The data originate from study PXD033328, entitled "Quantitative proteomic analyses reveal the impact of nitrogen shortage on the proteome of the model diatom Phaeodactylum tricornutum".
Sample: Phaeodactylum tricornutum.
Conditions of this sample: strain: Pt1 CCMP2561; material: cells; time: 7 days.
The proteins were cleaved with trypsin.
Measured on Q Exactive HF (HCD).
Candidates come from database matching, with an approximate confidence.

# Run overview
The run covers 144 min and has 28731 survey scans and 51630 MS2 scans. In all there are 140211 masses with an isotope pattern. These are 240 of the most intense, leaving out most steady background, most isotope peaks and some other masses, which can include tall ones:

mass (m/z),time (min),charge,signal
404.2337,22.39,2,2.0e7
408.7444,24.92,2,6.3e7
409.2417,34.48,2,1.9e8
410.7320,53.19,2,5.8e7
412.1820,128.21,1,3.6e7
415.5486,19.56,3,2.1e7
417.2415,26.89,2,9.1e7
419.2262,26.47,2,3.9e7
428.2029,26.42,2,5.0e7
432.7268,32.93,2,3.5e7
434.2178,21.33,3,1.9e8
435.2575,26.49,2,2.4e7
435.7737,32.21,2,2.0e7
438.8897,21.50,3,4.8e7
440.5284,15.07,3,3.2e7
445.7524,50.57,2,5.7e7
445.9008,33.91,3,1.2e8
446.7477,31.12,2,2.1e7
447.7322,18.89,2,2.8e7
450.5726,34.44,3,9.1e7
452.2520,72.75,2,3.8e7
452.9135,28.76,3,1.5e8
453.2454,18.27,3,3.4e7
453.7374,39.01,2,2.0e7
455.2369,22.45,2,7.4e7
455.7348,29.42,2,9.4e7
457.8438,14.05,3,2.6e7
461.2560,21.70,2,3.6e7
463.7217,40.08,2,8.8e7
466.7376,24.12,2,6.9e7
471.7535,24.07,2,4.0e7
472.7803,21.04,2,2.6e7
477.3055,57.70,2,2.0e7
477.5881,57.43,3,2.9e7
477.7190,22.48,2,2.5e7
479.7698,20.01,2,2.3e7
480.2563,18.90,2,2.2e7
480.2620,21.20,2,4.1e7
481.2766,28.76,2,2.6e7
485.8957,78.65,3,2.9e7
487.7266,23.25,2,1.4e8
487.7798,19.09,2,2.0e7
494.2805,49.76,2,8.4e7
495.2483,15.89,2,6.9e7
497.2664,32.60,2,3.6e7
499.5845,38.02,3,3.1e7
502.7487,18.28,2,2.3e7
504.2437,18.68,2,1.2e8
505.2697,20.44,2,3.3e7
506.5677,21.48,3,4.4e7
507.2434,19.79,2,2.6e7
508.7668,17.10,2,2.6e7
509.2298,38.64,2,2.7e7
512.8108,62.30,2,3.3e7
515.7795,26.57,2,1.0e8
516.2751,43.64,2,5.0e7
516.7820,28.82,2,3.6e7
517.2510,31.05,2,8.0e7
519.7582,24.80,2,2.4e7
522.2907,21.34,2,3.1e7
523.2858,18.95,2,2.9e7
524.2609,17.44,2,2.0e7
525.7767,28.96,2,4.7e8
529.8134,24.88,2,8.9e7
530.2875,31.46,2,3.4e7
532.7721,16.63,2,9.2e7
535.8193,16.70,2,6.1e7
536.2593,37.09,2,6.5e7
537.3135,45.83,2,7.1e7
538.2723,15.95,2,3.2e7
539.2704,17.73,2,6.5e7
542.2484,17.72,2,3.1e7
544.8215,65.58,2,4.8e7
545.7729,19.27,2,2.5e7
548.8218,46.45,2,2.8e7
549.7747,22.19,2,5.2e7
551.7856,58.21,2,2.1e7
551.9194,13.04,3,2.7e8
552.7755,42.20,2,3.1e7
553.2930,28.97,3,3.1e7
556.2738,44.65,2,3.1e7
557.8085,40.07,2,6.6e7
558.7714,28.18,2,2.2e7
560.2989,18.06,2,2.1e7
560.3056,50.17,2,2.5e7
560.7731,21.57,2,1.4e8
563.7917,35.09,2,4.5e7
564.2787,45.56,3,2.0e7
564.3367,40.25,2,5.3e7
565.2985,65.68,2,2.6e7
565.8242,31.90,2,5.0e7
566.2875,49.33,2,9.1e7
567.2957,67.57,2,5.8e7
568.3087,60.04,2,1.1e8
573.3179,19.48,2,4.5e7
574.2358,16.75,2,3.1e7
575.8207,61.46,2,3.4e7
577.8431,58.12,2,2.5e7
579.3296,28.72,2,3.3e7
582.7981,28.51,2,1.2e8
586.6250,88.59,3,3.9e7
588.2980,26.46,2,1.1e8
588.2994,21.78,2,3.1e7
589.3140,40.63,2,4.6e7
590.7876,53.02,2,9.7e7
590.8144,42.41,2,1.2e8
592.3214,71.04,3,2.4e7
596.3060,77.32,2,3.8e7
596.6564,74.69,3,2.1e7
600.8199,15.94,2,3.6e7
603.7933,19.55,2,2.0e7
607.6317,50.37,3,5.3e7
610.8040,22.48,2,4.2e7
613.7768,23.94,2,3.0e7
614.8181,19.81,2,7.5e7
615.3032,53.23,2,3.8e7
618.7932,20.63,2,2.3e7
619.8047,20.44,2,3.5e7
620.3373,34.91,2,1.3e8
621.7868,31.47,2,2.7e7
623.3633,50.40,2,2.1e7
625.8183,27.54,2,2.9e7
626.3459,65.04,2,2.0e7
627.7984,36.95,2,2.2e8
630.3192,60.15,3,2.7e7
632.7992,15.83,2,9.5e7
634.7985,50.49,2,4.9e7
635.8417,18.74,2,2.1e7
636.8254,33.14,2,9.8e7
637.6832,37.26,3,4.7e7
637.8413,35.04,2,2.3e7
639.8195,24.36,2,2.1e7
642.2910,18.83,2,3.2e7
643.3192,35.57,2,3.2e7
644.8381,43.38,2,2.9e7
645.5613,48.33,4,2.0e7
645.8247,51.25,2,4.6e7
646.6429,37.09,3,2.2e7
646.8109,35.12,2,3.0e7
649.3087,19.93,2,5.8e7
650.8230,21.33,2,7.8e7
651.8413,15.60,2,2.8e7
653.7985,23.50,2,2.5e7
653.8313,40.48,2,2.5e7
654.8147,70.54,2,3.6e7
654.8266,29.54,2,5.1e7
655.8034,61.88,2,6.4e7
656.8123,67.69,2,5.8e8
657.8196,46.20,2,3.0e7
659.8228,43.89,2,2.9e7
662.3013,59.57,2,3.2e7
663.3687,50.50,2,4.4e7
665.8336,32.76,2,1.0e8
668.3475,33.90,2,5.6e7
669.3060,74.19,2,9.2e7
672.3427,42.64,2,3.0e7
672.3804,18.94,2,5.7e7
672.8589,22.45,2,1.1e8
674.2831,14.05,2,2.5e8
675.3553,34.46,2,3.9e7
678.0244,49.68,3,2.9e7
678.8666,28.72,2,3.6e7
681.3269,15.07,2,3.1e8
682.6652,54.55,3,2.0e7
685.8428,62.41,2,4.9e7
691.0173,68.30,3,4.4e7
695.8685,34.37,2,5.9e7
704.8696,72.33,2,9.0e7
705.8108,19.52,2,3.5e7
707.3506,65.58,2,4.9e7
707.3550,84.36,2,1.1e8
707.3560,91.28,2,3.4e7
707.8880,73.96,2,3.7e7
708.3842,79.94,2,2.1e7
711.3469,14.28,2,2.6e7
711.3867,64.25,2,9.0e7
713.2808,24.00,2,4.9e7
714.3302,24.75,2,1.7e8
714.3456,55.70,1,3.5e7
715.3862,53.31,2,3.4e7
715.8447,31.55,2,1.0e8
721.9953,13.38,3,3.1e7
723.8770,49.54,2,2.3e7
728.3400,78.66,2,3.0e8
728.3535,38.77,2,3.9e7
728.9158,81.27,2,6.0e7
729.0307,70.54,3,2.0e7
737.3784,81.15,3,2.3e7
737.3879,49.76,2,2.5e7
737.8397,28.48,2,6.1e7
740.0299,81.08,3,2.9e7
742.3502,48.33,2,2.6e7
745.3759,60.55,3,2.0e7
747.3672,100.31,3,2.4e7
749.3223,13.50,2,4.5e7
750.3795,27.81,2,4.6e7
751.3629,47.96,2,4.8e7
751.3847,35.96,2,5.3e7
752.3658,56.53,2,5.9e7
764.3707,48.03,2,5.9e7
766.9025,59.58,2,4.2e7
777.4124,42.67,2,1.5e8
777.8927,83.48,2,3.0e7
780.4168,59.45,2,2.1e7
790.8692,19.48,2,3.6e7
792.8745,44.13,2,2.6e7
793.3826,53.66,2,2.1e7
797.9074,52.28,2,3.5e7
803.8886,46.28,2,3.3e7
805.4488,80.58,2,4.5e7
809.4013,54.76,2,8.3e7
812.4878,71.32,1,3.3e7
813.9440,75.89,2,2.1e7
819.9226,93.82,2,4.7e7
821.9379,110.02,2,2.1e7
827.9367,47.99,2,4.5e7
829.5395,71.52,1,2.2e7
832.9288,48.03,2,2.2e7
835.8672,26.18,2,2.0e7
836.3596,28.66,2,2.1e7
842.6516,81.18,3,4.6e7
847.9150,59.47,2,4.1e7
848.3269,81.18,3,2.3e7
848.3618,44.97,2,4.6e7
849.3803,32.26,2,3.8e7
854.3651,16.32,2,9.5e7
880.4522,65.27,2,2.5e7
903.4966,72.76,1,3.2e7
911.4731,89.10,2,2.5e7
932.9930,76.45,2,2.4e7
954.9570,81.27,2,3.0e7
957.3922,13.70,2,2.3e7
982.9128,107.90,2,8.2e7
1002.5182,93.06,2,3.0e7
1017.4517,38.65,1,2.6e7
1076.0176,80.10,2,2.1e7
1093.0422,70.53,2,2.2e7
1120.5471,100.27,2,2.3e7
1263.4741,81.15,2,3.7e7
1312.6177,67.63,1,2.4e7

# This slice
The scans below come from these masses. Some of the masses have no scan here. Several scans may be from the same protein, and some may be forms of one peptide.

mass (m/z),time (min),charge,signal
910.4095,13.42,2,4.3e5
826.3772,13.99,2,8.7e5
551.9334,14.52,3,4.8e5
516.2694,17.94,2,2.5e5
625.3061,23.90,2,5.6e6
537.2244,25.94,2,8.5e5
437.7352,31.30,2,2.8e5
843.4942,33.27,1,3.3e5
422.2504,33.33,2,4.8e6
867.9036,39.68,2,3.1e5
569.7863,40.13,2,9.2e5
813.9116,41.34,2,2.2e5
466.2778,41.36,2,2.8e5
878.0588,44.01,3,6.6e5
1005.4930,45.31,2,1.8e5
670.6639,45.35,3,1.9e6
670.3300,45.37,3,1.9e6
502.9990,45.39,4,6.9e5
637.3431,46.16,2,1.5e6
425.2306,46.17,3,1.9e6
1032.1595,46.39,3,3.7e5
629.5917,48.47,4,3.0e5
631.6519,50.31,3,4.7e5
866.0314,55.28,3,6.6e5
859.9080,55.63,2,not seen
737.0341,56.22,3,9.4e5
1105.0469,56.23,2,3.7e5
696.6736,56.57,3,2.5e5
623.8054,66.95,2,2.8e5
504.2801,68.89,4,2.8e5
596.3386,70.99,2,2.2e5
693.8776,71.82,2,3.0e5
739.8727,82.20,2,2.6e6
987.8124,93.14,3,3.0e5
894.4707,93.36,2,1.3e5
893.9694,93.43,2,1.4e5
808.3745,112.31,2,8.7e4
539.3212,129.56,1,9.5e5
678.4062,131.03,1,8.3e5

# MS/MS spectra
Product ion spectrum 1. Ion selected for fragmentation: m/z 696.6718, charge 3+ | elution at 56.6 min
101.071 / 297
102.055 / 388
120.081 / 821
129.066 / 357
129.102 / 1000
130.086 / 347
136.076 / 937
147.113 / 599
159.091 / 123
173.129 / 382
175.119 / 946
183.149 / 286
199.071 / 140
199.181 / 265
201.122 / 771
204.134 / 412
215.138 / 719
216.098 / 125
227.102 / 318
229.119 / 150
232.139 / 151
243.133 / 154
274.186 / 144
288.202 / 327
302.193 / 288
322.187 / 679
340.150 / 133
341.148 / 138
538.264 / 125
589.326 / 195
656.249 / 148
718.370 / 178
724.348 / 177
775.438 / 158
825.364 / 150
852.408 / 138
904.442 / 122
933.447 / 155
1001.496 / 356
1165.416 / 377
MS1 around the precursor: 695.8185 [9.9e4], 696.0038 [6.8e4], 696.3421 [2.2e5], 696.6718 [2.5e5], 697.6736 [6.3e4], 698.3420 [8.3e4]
Peaks accounted for: 102.06 immonium E, 159.09 immonium W, 175.12 y1+, 199.07 b2-NH3+, 216.10 b2+, 274.19 y2+, 589.33 y5+, 718.37 y6+, 904.44 y7+, 1001.50 y8+
Putative peptide: TNPESGKIEEPWESVEVR with an M+2 precursor 0.75 or TN[Deamidated]PESGKIEEPWESVEVR with an M+1 precursor 0.15
Either deamidation, or the instrument picked a heavier isotope.
From: Tr-type G domain-containing protein (PHATRDRAFT_23444, B7GBQ5)

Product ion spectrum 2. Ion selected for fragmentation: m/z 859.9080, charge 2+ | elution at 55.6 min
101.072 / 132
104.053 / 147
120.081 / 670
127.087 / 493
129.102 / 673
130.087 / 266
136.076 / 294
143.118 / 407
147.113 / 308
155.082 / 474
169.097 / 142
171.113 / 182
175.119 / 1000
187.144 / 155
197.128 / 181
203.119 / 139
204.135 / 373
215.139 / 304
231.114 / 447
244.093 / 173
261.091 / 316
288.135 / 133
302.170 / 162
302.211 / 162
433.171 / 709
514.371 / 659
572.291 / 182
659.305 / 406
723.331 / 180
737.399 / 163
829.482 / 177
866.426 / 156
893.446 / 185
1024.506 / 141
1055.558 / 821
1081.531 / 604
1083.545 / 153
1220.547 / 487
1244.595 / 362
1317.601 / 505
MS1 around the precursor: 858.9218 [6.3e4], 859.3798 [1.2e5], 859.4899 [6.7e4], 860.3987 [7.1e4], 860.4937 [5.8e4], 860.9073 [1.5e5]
Peaks accounted for: 101.07 immonium Q, 104.05 immonium M, 136.08 immonium Y, 175.12 y1+, 187.14 a2+, 197.13 b2-H2O+, 215.14 b2+, 737.40 y6+, 1024.51 y9+, 1081.53 y10+, 1244.60 y11+
Putative peptide: LTMEYGSAETGQYLR 0.99
From: Uncharacterized protein (PTTT1_LOCUS32895, A0A8J9X8U2)

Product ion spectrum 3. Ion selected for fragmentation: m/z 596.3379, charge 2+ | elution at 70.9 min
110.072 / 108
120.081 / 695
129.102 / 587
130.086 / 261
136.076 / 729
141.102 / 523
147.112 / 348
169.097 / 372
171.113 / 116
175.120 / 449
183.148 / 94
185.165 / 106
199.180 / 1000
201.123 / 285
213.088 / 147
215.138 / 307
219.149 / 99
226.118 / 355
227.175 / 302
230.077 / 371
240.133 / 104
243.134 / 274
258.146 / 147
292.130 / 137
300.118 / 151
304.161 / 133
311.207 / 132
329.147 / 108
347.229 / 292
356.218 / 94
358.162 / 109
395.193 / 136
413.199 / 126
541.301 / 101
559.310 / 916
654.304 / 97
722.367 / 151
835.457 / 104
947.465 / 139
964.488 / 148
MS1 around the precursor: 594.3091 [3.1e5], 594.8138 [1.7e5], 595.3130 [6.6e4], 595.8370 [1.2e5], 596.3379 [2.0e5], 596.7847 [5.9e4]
Peaks accounted for: 129.10 y1-H2O+, 130.09 y1-NH3+, 136.08 immonium Y, 147.11 y1+, 199.18 a2+, 201.12 int(SL), 213.09 int(PD), 215.14 int(LE-CO), 227.18 b2+, 243.13 int(LE), 300.12 int(PDS), 347.23 y3+, 356.22 b3+, 413.20 int(PDSL), 541.30 y5-H2O+, 559.31 y5+, 722.37 y6+, 835.46 y7+, 947.47 y8-NH3+, 964.49 y8+
Putative peptide: LLELYPDSLK with an M+1 precursor 0.99
From: BSD domain-containing protein (PHATRDRAFT_46484, B7G1E0)

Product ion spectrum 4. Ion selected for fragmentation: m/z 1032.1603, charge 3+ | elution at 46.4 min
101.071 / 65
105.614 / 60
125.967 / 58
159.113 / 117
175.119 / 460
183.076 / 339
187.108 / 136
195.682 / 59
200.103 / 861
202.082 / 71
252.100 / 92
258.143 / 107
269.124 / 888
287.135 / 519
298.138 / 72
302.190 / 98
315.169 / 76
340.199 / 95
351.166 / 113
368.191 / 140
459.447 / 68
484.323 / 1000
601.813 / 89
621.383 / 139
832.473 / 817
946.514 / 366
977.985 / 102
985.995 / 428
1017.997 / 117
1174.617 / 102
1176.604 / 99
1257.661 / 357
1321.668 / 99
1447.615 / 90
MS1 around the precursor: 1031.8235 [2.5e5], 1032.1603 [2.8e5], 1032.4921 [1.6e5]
Peaks accounted for: none made
Putative peptide: not identified

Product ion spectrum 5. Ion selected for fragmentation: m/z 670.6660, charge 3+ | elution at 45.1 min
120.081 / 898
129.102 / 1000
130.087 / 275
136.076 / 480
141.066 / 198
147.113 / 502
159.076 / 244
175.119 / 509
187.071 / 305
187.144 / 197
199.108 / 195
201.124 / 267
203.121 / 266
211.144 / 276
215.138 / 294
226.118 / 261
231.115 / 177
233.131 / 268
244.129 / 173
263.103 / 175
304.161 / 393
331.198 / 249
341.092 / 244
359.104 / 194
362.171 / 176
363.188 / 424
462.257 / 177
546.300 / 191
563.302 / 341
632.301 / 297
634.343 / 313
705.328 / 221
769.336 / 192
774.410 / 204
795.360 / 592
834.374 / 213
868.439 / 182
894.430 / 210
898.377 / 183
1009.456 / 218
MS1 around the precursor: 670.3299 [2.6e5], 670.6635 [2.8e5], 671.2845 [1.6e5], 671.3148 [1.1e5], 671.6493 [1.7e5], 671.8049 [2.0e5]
Peaks accounted for: 129.10 y1-H2O+, 130.09 y1-NH3+, 147.11 y1+, 226.12 b2-H2O+, 244.13 b2+, 331.20 y3-CH4SO+
Putative peptide: DKEIDEVSKDIDQVM[Oxidation]TK with an M+1 precursor 0.40
From: Lipoprotein, type 6 (PHATRDRAFT_54971, B7G935), if the peptide is right

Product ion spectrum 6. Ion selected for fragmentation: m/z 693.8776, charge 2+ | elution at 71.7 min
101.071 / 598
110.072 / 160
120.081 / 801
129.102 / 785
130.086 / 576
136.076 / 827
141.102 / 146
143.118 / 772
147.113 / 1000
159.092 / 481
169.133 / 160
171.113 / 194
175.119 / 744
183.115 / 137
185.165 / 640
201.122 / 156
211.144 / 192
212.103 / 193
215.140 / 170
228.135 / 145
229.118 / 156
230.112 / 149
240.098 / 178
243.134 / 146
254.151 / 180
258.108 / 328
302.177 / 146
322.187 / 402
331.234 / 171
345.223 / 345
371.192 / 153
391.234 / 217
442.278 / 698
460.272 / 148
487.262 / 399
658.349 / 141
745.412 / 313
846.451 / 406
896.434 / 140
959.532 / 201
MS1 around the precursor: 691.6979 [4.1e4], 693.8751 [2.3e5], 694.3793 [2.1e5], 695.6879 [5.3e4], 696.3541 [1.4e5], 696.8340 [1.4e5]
Peaks accounted for: 101.07 immonium Q, 129.10 y1-H2O+, 130.09 y1-NH3+, 143.12 a2+, 147.11 y1+, 171.11 b2+, 331.23 y3+, 371.19 int(QEL), 460.27 y4+, 658.35 y12++, 745.41 y7+, 846.45 y8+, 959.53 y9+
Putative peptide: AVQELTDAVEALK 0.99
From: Lipoprotein, type 6 (PHATRDRAFT_54971, B7G935)

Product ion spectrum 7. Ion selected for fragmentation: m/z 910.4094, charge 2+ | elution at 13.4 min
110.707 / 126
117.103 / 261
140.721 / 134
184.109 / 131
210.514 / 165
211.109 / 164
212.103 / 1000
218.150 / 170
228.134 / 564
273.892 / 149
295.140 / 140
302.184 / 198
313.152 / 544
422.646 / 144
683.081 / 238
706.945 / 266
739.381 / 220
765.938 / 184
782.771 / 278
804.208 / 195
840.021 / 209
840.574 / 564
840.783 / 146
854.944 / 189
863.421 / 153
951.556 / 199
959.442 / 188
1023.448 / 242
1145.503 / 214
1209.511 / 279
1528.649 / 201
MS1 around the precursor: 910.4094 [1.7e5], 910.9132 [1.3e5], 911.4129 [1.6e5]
Peaks accounted for: 211.11 b2-NH3+, 218.15 y2+, 228.13 b2+, 959.44 y9-CH4SO+, 1023.45 y9+, 1145.50 y11-CH4SO+, 1209.51 y11+
Putative peptide: VQPNTAGENSDNEM[Oxidation]VAK 0.90
From: BSD domain-containing protein (PHATRDRAFT_46484, B7G1E0)

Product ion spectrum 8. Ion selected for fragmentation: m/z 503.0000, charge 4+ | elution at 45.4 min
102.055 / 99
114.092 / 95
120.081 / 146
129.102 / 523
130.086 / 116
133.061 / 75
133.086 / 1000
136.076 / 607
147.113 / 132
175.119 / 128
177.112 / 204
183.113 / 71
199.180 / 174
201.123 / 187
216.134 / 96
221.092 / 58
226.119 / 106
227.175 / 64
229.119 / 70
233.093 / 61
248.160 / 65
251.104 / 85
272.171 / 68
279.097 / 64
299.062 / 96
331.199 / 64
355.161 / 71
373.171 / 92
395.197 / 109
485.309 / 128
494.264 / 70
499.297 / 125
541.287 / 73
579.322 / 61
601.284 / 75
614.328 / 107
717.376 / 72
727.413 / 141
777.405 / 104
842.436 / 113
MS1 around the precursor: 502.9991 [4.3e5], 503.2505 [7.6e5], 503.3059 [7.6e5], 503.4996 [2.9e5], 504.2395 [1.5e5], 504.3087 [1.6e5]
Peaks accounted for: 102.06 immonium E, 129.10 y1-H2O+, 130.09 y1-NH3+, 147.11 y1+, 216.13 a2+, 226.12 b2-H2O+, 248.16 y2+, 331.20 y3-CH4SO+, 355.16 b3-H2O+, 373.17 b3+, 395.20 y3+, 494.26 y4+, 601.28 b5+
Putative peptide: DKEIDEVSKDIDQVM[Oxidation]TK 0.90
From: Lipoprotein, type 6 (PHATRDRAFT_54971, B7G935)

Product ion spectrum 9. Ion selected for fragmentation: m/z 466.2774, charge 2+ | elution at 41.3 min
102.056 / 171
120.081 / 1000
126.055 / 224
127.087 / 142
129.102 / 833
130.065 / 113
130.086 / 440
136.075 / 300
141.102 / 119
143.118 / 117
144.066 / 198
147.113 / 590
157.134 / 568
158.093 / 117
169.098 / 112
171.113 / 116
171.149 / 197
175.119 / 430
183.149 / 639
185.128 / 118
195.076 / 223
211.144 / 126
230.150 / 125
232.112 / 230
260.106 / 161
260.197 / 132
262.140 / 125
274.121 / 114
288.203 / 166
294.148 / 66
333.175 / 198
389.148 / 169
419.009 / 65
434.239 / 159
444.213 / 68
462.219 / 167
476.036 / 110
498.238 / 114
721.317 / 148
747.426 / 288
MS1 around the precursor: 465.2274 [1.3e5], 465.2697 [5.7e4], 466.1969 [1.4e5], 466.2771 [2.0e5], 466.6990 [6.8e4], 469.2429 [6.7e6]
Peaks accounted for: 102.06 immonium E, 129.10 y1-H2O+, 130.09 y1-NH3+, 147.11 y1+, 157.13 a2+, 185.13 b2+, 260.20 y2+, 747.43 y7+
Putative peptide: ALGLETSLK 0.50
From: BSD domain-containing protein (PHATRDRAFT_46484, B7G1E0), if the peptide is right

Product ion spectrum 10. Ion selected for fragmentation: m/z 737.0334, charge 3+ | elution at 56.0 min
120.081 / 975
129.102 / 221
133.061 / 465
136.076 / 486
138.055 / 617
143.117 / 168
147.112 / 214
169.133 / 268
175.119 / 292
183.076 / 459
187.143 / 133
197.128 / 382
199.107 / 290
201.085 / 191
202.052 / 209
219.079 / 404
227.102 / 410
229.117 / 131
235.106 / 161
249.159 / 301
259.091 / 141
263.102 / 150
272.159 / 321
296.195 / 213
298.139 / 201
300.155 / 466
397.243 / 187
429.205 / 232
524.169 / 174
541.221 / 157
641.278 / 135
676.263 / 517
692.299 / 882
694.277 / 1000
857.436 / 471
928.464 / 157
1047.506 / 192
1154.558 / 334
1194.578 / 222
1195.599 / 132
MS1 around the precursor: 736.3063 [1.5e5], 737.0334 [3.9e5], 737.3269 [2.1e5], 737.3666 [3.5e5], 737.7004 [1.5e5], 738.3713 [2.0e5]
Peaks accounted for: 129.10 y1-H2O+, 147.11 y1+, 183.08 b2-H2O+, 201.09 b2+, 272.16 a3+, 296.20 int(PVV), 298.14 int(PEA), 300.16 b3+, 397.24 int(TPVV), 429.21 b4+, 541.22 int(PEGGEA), 641.28 b6-H2O+, 857.44 y9+, 928.46 y10+, 1154.56 y12+
Putative peptide: [Acetyl]-SAVEETPVVTPEAPEGGEAVAK 0.90
From: Lipoprotein, type 6 (PHATRDRAFT_54971, B7G935)

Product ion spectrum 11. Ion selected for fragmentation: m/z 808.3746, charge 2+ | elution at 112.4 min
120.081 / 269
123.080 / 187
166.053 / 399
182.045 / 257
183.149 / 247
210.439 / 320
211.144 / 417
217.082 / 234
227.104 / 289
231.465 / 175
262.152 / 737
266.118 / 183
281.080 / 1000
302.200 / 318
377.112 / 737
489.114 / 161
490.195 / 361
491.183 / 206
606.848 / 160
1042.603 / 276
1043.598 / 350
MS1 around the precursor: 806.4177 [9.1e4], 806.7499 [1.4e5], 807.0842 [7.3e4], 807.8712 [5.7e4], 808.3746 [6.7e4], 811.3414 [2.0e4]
Peaks accounted for: none made
Putative peptide: none found

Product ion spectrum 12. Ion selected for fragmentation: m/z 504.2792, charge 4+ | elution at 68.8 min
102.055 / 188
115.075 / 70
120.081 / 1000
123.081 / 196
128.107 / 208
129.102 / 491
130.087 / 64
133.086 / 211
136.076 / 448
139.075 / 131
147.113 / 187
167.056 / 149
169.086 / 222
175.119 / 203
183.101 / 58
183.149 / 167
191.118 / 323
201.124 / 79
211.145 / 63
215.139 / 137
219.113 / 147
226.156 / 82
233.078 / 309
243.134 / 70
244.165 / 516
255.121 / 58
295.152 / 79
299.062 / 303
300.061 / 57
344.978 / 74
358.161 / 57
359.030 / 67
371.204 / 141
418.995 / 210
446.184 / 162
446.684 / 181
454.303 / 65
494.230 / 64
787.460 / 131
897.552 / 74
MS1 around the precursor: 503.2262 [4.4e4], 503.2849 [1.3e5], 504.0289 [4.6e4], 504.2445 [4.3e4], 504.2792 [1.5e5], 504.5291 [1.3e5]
Peaks accounted for: 102.06 immonium E, 129.10 y1-H2O+, 130.09 y1-NH3+, 136.08 immonium Y, 147.11 y1+, 226.16 y2-H2O+, 244.17 y2+, 454.30 y4+, 897.55 y8+
Putative peptide: NEKPIEELYDLSKPIPK with an M+1 precursor 0.90
From: Lipoprotein, type 6 (PHATRDRAFT_54971, B7G935)

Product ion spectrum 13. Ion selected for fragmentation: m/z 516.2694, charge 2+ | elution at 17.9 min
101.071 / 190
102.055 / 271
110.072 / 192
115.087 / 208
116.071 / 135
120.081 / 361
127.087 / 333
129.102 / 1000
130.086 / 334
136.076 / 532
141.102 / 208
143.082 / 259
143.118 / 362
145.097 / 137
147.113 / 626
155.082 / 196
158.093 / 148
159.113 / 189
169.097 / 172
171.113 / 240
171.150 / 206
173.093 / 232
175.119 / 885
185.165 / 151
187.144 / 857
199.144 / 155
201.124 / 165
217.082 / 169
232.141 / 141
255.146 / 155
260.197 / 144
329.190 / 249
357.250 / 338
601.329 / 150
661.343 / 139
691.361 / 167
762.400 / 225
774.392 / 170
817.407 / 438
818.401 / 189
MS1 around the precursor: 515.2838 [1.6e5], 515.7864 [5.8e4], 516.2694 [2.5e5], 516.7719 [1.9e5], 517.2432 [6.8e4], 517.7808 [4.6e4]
Peaks accounted for: 102.06 a1+, 129.10 y1-H2O+, 130.09 y1-NH3+, 147.11 y1+, 774.39 y8+
Putative peptide: [Acetyl]-SKDGALDGVK 0.40 or TISEVETPR 0.15
The evidence is split between these peptides.
From: Lipoprotein, type 6 (PHATRDRAFT_54971, B7G935), if the peptide is right

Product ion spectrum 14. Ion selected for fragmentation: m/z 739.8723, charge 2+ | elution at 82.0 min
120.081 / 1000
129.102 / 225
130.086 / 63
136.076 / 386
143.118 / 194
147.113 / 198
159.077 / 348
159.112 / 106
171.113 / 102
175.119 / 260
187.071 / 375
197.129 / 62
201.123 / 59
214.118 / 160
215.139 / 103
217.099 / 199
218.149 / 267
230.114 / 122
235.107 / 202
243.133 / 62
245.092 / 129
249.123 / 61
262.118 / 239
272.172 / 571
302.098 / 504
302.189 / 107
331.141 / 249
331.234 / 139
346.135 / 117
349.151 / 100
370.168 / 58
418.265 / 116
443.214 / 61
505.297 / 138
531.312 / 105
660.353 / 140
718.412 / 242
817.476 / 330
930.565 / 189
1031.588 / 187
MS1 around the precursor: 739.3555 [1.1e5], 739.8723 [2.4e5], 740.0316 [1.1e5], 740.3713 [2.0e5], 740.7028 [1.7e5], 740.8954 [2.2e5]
Peaks accounted for: 120.08 immonium F, 129.10 y1-H2O+, 130.09 y1-NH3+, 147.11 y1+, 201.12 y2-NH3+, 218.15 y2+, 245.09 b2-NH3+, 262.12 b2+, 331.14 b3-H2O+, 331.23 y3+, 349.15 b3+, 443.21 int(EIEA), 531.31 y5+, 660.35 y6+
Putative peptide: FNSVEEIEAEIAK 0.99
From: Lipoprotein, type 6 (PHATRDRAFT_54971, B7G935)
Looks chimeric with: DADFTLVNVSSIAK/2 at m/z 740.39, with 187.07 b2+, 302.10 b3+, 418.27 y4+, 505.30 y5+, 718.41 y7+, 817.48 y8+, 930.57 y9+

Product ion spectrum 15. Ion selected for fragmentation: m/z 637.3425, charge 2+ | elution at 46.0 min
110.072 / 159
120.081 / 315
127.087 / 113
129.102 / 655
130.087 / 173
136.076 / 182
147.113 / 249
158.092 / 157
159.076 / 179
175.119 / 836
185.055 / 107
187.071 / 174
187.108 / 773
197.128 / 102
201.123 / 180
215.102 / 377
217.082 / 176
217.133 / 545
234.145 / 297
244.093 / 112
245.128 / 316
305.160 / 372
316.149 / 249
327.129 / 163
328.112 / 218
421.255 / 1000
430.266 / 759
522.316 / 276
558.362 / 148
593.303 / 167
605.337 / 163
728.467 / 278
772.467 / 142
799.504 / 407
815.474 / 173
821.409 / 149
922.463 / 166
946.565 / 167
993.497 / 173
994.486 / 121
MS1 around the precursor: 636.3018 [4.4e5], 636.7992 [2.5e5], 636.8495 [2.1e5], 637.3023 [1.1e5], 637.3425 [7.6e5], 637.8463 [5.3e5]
Peaks accounted for: 120.08 immonium F, 129.10 y1-H2O+, 130.09 y1-NH3+, 147.11 y1+, 234.15 y2+, 328.11 b3+, 430.27 y4+, 522.32 y10++, 558.36 y5+, 728.47 y7+, 799.50 y8+, 946.57 y9+
Putative peptide: DDPFAGLKPVSK 0.99
From: Lipoprotein, type 6 (PHATRDRAFT_54971, B7G935)

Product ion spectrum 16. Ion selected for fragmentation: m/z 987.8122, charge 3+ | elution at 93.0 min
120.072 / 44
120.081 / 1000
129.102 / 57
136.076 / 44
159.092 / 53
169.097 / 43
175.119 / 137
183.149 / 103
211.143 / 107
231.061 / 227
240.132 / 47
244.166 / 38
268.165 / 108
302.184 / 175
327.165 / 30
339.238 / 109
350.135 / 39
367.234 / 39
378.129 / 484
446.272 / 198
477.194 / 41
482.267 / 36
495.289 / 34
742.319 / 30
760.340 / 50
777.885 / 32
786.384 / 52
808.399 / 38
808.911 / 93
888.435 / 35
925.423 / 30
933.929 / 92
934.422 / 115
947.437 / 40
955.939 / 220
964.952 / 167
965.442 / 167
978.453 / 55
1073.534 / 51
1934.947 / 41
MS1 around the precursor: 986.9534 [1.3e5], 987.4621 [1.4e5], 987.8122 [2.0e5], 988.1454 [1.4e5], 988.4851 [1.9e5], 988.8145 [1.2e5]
Peaks accounted for: 120.08 immonium F, 159.09 immonium W, 169.10 int(PA), 183.15 int(PL-CO), 211.14 int(PL), 231.06 b2+, 240.13 int(PAA), 268.17 int(PLG), 327.17 int(PAAS), 350.14 a3+, 367.23 int(VPLG), 378.13 b3+, 477.19 b4+, 495.29 int(PLGVGA), 760.34 y8+, 888.44 y9+, 1073.53 y11+
Putative peptide: DDFVPLGVGAAATSINSSWGQKPAASQEAS 0.60
From: Lipoprotein, type 6 (PHATRDRAFT_54971, B7G935), if the peptide is right

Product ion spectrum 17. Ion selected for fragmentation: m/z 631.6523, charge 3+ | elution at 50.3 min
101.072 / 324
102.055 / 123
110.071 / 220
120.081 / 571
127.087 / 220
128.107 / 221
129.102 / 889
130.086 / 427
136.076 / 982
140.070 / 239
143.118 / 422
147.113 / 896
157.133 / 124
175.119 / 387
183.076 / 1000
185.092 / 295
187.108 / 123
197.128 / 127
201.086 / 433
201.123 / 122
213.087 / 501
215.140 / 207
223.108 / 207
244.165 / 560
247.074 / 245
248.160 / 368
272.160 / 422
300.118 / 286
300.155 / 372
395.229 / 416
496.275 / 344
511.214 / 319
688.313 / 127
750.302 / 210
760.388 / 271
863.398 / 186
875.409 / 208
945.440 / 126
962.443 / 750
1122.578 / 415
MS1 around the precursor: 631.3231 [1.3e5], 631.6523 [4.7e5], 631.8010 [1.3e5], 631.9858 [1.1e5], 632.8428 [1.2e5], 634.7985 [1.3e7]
Peaks accounted for: 101.07 a1+, 102.06 immonium E, 110.07 immonium H, 129.10 y1-H2O+, 130.09 y1-NH3+, 147.11 y1+, 213.09 b2-NH3+, 300.12 b3-NH3+, 511.21 b5-H2O+, 1122.58 y10+
Putative peptide: QTSPDLQPDEAAHELIK with an M+1 precursor 0.60
From: BSD domain-containing protein (PHATRDRAFT_46484, B7G1E0), if the peptide is right

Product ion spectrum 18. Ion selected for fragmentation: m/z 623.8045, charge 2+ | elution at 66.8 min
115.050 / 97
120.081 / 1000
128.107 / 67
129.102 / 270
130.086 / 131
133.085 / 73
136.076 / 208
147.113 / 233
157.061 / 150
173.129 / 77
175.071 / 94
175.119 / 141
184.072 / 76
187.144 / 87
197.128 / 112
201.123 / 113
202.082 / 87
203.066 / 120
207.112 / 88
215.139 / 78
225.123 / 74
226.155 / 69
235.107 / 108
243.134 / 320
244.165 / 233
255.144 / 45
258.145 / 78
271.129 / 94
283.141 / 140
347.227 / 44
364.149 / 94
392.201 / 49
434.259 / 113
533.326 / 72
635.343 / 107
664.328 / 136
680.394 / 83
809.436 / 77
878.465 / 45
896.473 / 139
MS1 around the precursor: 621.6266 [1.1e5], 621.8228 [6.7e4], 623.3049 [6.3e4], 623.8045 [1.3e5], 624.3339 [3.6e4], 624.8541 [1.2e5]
Peaks accounted for: 120.08 immonium F, 129.10 y1-H2O+, 130.09 y1-NH3+, 147.11 y1+, 175.07 a2+, 203.07 b2+, 347.23 y3+, 364.15 int(FSE), 434.26 y4+, 533.33 y5+, 680.39 y6+, 809.44 y7+, 878.47 y8-H2O+, 896.47 y8+
Putative peptide: SDFSEFVSTVK with an M+1 precursor 0.99
From: BSD domain-containing protein (PHATRDRAFT_46484, B7G1E0)

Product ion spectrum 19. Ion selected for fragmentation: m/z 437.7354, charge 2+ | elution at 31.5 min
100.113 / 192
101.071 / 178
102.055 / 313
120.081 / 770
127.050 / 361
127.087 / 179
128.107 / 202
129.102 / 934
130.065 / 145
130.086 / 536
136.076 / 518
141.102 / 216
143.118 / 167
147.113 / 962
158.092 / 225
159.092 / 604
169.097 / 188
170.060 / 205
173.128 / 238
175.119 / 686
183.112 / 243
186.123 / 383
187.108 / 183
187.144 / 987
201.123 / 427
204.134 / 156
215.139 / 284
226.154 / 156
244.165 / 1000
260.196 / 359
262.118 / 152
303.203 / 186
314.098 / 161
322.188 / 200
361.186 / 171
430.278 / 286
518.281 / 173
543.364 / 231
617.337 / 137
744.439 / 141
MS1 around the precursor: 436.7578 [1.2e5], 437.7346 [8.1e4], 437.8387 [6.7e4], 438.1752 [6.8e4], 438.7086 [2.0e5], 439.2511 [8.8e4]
Peaks accounted for: 102.06 immonium E, 158.09 y1-NH3+, 175.12 y1+, 314.10 b3-H2O+, 430.28 y4+, 543.36 y5+
Putative peptide: DSELAALR 0.80
From: BSD domain-containing protein (PHATRDRAFT_46484, B7G1E0), if the peptide is right

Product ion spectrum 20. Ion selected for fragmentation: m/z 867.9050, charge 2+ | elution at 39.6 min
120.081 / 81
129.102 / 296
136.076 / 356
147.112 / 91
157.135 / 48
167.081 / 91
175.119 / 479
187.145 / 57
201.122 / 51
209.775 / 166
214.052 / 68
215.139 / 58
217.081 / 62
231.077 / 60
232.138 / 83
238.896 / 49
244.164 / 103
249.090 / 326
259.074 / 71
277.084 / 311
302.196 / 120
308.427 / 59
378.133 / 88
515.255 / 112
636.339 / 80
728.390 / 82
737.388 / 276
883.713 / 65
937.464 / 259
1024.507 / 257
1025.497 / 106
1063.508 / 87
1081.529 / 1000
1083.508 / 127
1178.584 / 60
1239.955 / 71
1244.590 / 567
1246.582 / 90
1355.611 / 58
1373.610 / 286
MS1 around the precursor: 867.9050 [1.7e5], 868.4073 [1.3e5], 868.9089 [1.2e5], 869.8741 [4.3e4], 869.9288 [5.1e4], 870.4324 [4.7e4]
Compared with scan 2, the neutral mass is about 15.99 Da heavier. Shared peaks include that scan's b2+, y1+, y6+, y9+, y10+ and y11+.
Peaks accounted for: 136.08 immonium Y, 175.12 y1+, 187.15 a2+, 215.14 b2+, 249.09 int(TM[Oxidation]), 259.07 int(M[Oxidation]E-H2O), 277.08 int(M[Oxidation]E), 378.13 int(TM[Oxidation]E), 636.34 y5+, 737.39 y6+, 937.46 y8+, 1024.51 y9+, 1063.51 y10-H2O+, 1081.53 y10+, 1244.59 y11+, 1355.61 y12-H2O+
Putative peptide: LTM[Oxidation]EYGSAETGQYLR 0.99
From: Uncharacterized protein (PTTT1_LOCUS32895, A0A8J9X8U2)

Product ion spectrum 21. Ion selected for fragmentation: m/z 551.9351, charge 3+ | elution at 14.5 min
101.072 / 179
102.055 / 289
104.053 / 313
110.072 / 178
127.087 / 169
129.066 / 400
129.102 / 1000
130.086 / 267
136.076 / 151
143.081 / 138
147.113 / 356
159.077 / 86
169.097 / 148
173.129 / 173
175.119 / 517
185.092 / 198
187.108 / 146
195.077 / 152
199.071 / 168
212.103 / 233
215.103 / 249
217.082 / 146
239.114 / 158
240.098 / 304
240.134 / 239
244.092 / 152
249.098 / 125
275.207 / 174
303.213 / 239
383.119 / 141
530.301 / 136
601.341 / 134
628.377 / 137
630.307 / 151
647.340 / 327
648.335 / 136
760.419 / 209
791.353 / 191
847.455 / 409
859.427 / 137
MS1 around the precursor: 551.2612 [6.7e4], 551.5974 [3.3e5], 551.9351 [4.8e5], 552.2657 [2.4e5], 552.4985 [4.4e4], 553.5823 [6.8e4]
Peaks accounted for: 101.07 a1+, 102.06 immonium E, 104.05 immonium M, 129.10 y1-H2O+, 130.09 y1-NH3+, 147.11 y1+, 239.11 b2-H2O+, 240.10 b2-NH3+, 275.21 y2+, 630.31 y5-NH3+, 647.34 y5+, 760.42 y6+, 847.46 y7+
Putative peptide: QQETTSMSLNEEKK with an M+1 precursor 0.90
From: Lipoprotein, type 6 (PHATRDRAFT_54971, B7G935)

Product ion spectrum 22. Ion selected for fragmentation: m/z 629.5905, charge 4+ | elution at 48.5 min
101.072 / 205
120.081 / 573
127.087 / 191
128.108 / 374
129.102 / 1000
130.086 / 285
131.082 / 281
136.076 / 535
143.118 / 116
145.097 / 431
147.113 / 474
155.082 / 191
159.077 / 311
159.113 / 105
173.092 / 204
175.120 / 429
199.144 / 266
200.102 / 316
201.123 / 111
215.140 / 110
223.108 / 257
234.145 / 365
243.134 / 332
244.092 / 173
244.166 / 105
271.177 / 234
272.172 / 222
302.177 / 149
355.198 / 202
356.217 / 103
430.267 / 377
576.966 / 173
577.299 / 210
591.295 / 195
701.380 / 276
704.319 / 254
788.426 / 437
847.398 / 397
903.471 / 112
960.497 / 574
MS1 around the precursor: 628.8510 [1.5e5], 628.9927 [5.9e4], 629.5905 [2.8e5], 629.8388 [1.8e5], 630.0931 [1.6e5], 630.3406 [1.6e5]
Against scan 15, the neutral mass is about 1241.66 Da heavier. Recurring here: scan 15's y1+, y2+ and y4+.
Peaks accounted for: 120.08 immonium F, 129.10 y1-H2O+, 130.09 y1-NH3+, 145.10 a2+, 147.11 y1+, 155.08 b2-H2O+, 173.09 b2+, 234.15 y2+, 430.27 y4+
Putative peptide: TASENKDVVAVKDDPFAGLKPVSK 0.60
From: Lipoprotein, type 6 (PHATRDRAFT_54971, B7G935), if the peptide is right

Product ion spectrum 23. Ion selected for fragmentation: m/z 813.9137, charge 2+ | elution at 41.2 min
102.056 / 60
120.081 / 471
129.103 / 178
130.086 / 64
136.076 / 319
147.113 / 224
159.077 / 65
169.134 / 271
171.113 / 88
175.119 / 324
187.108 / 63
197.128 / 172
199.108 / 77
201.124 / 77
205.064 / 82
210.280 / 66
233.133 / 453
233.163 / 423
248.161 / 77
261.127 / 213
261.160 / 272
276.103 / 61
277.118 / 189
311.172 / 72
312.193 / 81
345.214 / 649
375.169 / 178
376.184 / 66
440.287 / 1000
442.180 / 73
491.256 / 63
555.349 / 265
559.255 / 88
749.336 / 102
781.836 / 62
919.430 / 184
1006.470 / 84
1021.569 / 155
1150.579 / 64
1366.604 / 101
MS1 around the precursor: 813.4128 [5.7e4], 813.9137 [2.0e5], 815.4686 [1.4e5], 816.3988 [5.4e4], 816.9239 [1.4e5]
Peaks accounted for: 102.06 immonium E, 129.10 y1-H2O+, 130.09 y1-NH3+, 136.08 immonium Y, 147.11 y1+, 171.11 int(TP-CO), 197.13 b2-CH4SO+, 199.11 int(TP), 233.13 a2+, 248.16 y2+, 261.13 b2+, 311.17 b3-CH4SO+, 312.19 int(TPL), 345.21 y3+, 375.17 b3+, 440.29 y4-H2O+, 555.35 y5+, 1021.57 y9+
Putative peptide: M[Oxidation]LNTETYTTPLPTK with an M+1 precursor 0.99
From: BSD domain-containing protein (PHATRDRAFT_46484, B7G1E0)

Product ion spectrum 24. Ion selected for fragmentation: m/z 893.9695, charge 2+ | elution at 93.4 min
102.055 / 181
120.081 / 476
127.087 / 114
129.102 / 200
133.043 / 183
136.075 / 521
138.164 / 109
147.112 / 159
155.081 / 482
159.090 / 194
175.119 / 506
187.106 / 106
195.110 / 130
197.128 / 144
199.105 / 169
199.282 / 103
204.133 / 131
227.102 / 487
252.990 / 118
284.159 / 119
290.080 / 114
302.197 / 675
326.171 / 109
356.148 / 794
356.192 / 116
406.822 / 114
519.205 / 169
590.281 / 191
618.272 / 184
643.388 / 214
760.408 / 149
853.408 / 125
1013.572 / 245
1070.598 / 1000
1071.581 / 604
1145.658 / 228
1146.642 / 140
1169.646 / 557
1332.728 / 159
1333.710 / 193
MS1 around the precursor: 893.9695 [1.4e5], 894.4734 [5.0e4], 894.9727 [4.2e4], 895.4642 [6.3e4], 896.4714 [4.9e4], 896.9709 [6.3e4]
Peaks accounted for: 102.06 immonium E, 136.08 immonium Y, 175.12 y1+, 197.13 b2+, 326.17 b3+, 356.15 int(PEE), 356.19 int(LNQ), 519.21 int(PEEY), 590.28 a5+, 618.27 b5+, 643.39 y5+, 1013.57 y9+, 1070.60 y10+, 1332.73 y12+
Putative peptide: VPEEYVGGVVDLLNQR 0.99
From: Tr-type G domain-containing protein (PHATRDRAFT_23444, B7GBQ5)

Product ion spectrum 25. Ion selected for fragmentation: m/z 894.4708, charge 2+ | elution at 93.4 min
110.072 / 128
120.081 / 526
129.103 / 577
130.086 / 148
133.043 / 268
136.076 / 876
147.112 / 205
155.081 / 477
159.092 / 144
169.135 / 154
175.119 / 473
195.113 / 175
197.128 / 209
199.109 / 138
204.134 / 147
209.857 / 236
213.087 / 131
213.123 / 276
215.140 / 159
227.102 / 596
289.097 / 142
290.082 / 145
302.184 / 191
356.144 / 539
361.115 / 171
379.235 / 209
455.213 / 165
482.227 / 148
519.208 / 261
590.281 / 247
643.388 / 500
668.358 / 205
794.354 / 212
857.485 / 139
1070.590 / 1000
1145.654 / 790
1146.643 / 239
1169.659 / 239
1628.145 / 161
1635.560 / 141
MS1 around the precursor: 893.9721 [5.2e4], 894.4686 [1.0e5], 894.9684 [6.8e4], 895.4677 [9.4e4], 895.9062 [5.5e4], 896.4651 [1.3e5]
Peaks accounted for: 136.08 immonium Y, 169.14 a2+, 175.12 y1+, 197.13 b2+, 356.14 int(PEE), 455.21 b4+, 519.21 int(PEEY), 643.39 y5+, 857.49 y7+, 1070.59 y10+, 1169.66 y11+
Putative peptide: VPEEYVGGVVDLLNQR with an M+1 precursor 0.90
From: Tr-type G domain-containing protein (PHATRDRAFT_23444, B7GBQ5)

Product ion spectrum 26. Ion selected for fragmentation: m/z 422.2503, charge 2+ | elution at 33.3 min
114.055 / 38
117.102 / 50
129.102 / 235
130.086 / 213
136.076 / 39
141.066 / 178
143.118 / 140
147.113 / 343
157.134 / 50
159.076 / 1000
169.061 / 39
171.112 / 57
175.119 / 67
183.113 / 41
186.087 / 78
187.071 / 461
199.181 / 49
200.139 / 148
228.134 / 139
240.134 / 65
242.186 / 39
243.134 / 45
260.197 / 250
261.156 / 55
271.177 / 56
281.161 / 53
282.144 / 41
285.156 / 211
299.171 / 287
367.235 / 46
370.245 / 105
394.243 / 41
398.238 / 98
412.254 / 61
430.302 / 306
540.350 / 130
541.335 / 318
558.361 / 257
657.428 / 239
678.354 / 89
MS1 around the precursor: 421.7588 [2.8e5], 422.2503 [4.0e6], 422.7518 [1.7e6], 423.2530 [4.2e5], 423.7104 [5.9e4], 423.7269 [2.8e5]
Peaks accounted for: 129.10 y1-H2O+, 130.09 y1-NH3+, 143.12 int(AV-CO), 147.11 y1+, 159.08 a2+, 169.06 b2-H2O+, 171.11 int(AV), 186.09 int(QG), 187.07 b2+, 200.14 int(VQ-CO), 228.13 int(VQ), 242.19 y2-H2O+, 260.20 y2+, 285.16 int(VQG), 299.17 int(AVQ), 398.24 int(VQGL), 412.25 int(QGLI), 430.30 y4+, 541.34 y5-NH3+, 558.36 y5+, 657.43 y6+
Putative peptide: DAVQGLIK 0.98
From: Lipoprotein, type 6 (PHATRDRAFT_54971, B7G935)

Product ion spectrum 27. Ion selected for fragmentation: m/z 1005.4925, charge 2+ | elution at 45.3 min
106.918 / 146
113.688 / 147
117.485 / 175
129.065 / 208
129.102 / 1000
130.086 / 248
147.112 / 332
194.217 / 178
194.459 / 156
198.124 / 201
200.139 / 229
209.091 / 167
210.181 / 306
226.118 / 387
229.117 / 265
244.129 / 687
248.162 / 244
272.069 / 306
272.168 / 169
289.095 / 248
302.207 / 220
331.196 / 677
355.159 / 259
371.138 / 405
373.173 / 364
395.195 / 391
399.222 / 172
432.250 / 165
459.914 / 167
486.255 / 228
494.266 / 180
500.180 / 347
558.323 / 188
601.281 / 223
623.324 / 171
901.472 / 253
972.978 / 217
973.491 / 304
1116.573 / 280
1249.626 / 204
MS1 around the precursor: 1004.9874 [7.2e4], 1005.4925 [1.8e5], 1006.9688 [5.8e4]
Peaks accounted for: 129.10 y1-H2O+, 130.09 y1-NH3+, 147.11 y1+, 226.12 b2-H2O+, 244.13 b2+, 248.16 y2+, 331.20 y3-CH4SO+, 355.16 b3-H2O+, 373.17 b3+, 395.20 y3+, 486.26 b4+, 494.27 y4+, 558.32 y5-CH4SO+, 601.28 b5+
Putative peptide: DKEIDEVSKDIDQVM[Oxidation]TK with an M+1 precursor 0.99
From: Lipoprotein, type 6 (PHATRDRAFT_54971, B7G935)

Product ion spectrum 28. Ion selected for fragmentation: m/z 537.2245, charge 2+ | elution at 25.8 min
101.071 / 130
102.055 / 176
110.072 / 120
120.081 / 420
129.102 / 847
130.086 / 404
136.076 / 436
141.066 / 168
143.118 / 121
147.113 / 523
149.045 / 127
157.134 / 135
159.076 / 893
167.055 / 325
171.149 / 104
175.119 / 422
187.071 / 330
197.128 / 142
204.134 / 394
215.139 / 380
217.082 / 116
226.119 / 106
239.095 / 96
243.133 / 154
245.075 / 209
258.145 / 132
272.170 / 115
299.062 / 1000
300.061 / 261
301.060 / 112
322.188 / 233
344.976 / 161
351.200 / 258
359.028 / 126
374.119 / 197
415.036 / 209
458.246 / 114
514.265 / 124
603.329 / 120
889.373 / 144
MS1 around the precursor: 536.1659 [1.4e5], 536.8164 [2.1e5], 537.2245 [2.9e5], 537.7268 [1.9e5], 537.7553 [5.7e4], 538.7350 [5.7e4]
Peaks accounted for: 102.06 immonium E, 120.08 immonium F, 129.10 y1-H2O+, 130.09 y1-NH3+, 136.08 immonium Y, 147.11 y1+, 159.08 a2+, 187.07 b2+, 204.13 y2+, 351.20 y3+, 374.12 int(DEE), 514.27 y4+
Putative peptide: DADEEYFGK 0.99
From: Lipoprotein, type 6 (PHATRDRAFT_54971, B7G935)

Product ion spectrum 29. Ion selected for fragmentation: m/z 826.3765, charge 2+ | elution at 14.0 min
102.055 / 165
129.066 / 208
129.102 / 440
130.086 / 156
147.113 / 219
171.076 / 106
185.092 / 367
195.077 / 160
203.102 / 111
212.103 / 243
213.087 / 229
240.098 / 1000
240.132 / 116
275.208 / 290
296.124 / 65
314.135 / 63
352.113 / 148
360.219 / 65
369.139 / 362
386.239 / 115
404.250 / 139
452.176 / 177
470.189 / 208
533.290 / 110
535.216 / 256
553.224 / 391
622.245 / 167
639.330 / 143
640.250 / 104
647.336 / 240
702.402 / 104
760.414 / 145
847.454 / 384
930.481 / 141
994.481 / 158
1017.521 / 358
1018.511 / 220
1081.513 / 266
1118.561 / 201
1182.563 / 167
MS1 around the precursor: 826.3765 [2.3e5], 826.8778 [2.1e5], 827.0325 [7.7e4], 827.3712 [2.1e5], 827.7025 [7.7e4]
Peaks accounted for: 102.06 immonium E, 129.10 y1-H2O+, 130.09 y1-NH3+, 147.11 y1+, 185.09 int(TT-H2O), 203.10 int(TT), 212.10 a2+, 240.10 b2+, 275.21 y2+, 352.11 b3-NH3+, 369.14 b3+, 386.24 y3-H2O+, 404.25 y3+, 452.18 b4-H2O+, 470.19 b4+, 533.29 y4+, 553.22 b5-H2O+, 640.25 b6-H2O+, 647.34 y5+, 760.41 y6+, 847.45 y7+, 994.48 y8+, 1017.52 y9-CH4SO+, 1081.51 y9+, 1118.56 y10-CH4SO+, 1182.56 y10+
Putative peptide: [Gln->pyro-Glu]-QQETTSM[Oxidation]SLNEEKK 0.99
From: Lipoprotein, type 6 (PHATRDRAFT_54971, B7G935)

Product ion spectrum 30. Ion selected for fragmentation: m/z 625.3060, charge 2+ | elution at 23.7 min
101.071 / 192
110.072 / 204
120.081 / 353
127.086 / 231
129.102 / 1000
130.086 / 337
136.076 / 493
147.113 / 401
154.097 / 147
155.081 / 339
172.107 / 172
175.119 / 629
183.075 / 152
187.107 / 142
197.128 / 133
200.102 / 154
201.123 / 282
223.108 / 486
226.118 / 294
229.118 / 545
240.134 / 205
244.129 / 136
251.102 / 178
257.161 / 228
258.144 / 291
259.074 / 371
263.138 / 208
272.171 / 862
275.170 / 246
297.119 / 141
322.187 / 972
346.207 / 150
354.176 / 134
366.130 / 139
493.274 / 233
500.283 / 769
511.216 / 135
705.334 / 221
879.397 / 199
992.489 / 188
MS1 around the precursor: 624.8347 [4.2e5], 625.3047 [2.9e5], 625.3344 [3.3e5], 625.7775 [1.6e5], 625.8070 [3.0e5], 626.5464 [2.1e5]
Peaks accounted for: 101.07 immonium Q, 120.08 immonium F, 129.10 y1-H2O+, 130.09 y1-NH3+, 147.11 y1+, 201.12 a2+, 229.12 b2+, 257.16 y2-H2O+, 258.14 y2-NH3+, 275.17 y2+, 354.18 int(PQQ), 500.28 y4+
Putative peptide: IDATFSDPQQK 0.90
From: Lipoprotein, type 6 (PHATRDRAFT_54971, B7G935)

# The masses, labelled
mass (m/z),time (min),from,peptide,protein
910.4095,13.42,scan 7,VQPNTAGENSDNEM[Oxidation]VAK,BSD domain-containing protein (B7G1E0)
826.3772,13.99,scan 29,[Gln->pyro-Glu]-QQETTSM[Oxidation]SLNEEKK,"Lipoprotein, type 6 (B7G935)"
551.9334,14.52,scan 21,QQETTSMSLNEEKK with an M+1 precursor,"Lipoprotein, type 6 (B7G935)"
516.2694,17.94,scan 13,[Acetyl]-SKDGALDGVK (only a guess),"Lipoprotein, type 6 (B7G935), if the peptide is right"
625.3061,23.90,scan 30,IDATFSDPQQK,"Lipoprotein, type 6 (B7G935)"
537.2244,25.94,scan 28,DADEEYFGK,"Lipoprotein, type 6 (B7G935)"
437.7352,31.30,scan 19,DSELAALR (uncertain),"BSD domain-containing protein (B7G1E0), if the peptide is right"
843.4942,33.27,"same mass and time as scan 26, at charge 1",DAVQGLIK,"Lipoprotein, type 6 (B7G935)"
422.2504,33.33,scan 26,DAVQGLIK,"Lipoprotein, type 6 (B7G935)"
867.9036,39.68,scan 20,LTM[Oxidation]EYGSAETGQYLR,Uncharacterized protein (A0A8J9X8U2)
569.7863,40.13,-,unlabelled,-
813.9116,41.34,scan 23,M[Oxidation]LNTETYTTPLPTK with an M+1 precursor,BSD domain-containing protein (B7G1E0)
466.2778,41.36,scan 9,ALGLETSLK (uncertain),"BSD domain-containing protein (B7G1E0), if the peptide is right"
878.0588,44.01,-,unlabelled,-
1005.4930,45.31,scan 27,DKEIDEVSKDIDQVM[Oxidation]TK with an M+1 precursor,"Lipoprotein, type 6 (B7G935)"
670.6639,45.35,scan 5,DKEIDEVSKDIDQVM[Oxidation]TK with an M+1 precursor (only a guess),"Lipoprotein, type 6 (B7G935), if the peptide is right"
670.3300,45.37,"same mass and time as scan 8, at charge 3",DKEIDEVSKDIDQVM[Oxidation]TK,"Lipoprotein, type 6 (B7G935)"
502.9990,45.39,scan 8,DKEIDEVSKDIDQVM[Oxidation]TK,"Lipoprotein, type 6 (B7G935)"
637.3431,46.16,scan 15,DDPFAGLKPVSK,"Lipoprotein, type 6 (B7G935)"
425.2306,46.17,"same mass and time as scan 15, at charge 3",DDPFAGLKPVSK,"Lipoprotein, type 6 (B7G935)"
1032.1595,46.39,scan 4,unlabelled,-
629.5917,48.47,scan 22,TASENKDVVAVKDDPFAGLKPVSK (uncertain),"Lipoprotein, type 6 (B7G935), if the peptide is right"
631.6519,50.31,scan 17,QTSPDLQPDEAAHELIK with an M+1 precursor (uncertain),"BSD domain-containing protein (B7G1E0), if the peptide is right"
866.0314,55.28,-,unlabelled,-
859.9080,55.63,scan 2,LTMEYGSAETGQYLR,Uncharacterized protein (A0A8J9X8U2)
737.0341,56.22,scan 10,[Acetyl]-SAVEETPVVTPEAPEGGEAVAK,"Lipoprotein, type 6 (B7G935)"
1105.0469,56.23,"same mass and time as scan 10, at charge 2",[Acetyl]-SAVEETPVVTPEAPEGGEAVAK,"Lipoprotein, type 6 (B7G935)"
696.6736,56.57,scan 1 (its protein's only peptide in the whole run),TNPESGKIEEPWESVEVR with an M+2 precursor (uncertain),Tr-type G domain-containing protein (B7GBQ5) (rests on one peptide)
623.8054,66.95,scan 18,SDFSEFVSTVK with an M+1 precursor,BSD domain-containing protein (B7G1E0)
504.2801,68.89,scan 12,NEKPIEELYDLSKPIPK with an M+1 precursor,"Lipoprotein, type 6 (B7G935)"
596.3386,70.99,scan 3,LLELYPDSLK with an M+1 precursor,BSD domain-containing protein (B7G1E0)
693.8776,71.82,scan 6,AVQELTDAVEALK,"Lipoprotein, type 6 (B7G935)"
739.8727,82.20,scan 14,FNSVEEIEAEIAK,"Lipoprotein, type 6 (B7G935)"
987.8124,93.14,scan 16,DDFVPLGVGAAATSINSSWGQKPAASQEAS (uncertain),"Lipoprotein, type 6 (B7G935), if the peptide is right"
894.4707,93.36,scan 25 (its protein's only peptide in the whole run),VPEEYVGGVVDLLNQR with an M+1 precursor,Tr-type G domain-containing protein (B7GBQ5) (rests on one peptide)
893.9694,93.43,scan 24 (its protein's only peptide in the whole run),VPEEYVGGVVDLLNQR,Tr-type G domain-containing protein (B7GBQ5) (rests on one peptide)
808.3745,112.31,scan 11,unlabelled,-
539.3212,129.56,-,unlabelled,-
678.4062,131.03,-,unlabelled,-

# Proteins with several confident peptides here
- Scans 1, 24 and 25: 2 peptides of Tr-type G domain-containing protein (PHATRDRAFT_23444, B7GBQ5). These scans cover residues 462-495 of its 676 residues.
- Scans 3, 7, 18 and 23: 4 peptides of BSD domain-containing protein (PHATRDRAFT_46484, B7G1E0). These scans cover residues 7-17, 47-60, 97-106 and 342-358 of its 582 residues. Scans 9, 17 and 19 may belong here too.
- Scans 6, 8, 10, 12, 14, 15, 21, 26, 27, 28, 29 and 30: 10 peptides of Lipoprotein, type 6 (PHATRDRAFT_54971, B7G935). These scans cover residues 2-23, 31-47, 59-71, 81-91, 145-157, 161-174, 217-233, 246-253, 366-377 and 379-387 of its 526 residues. Scans 5, 13, 16 and 22 may belong here too.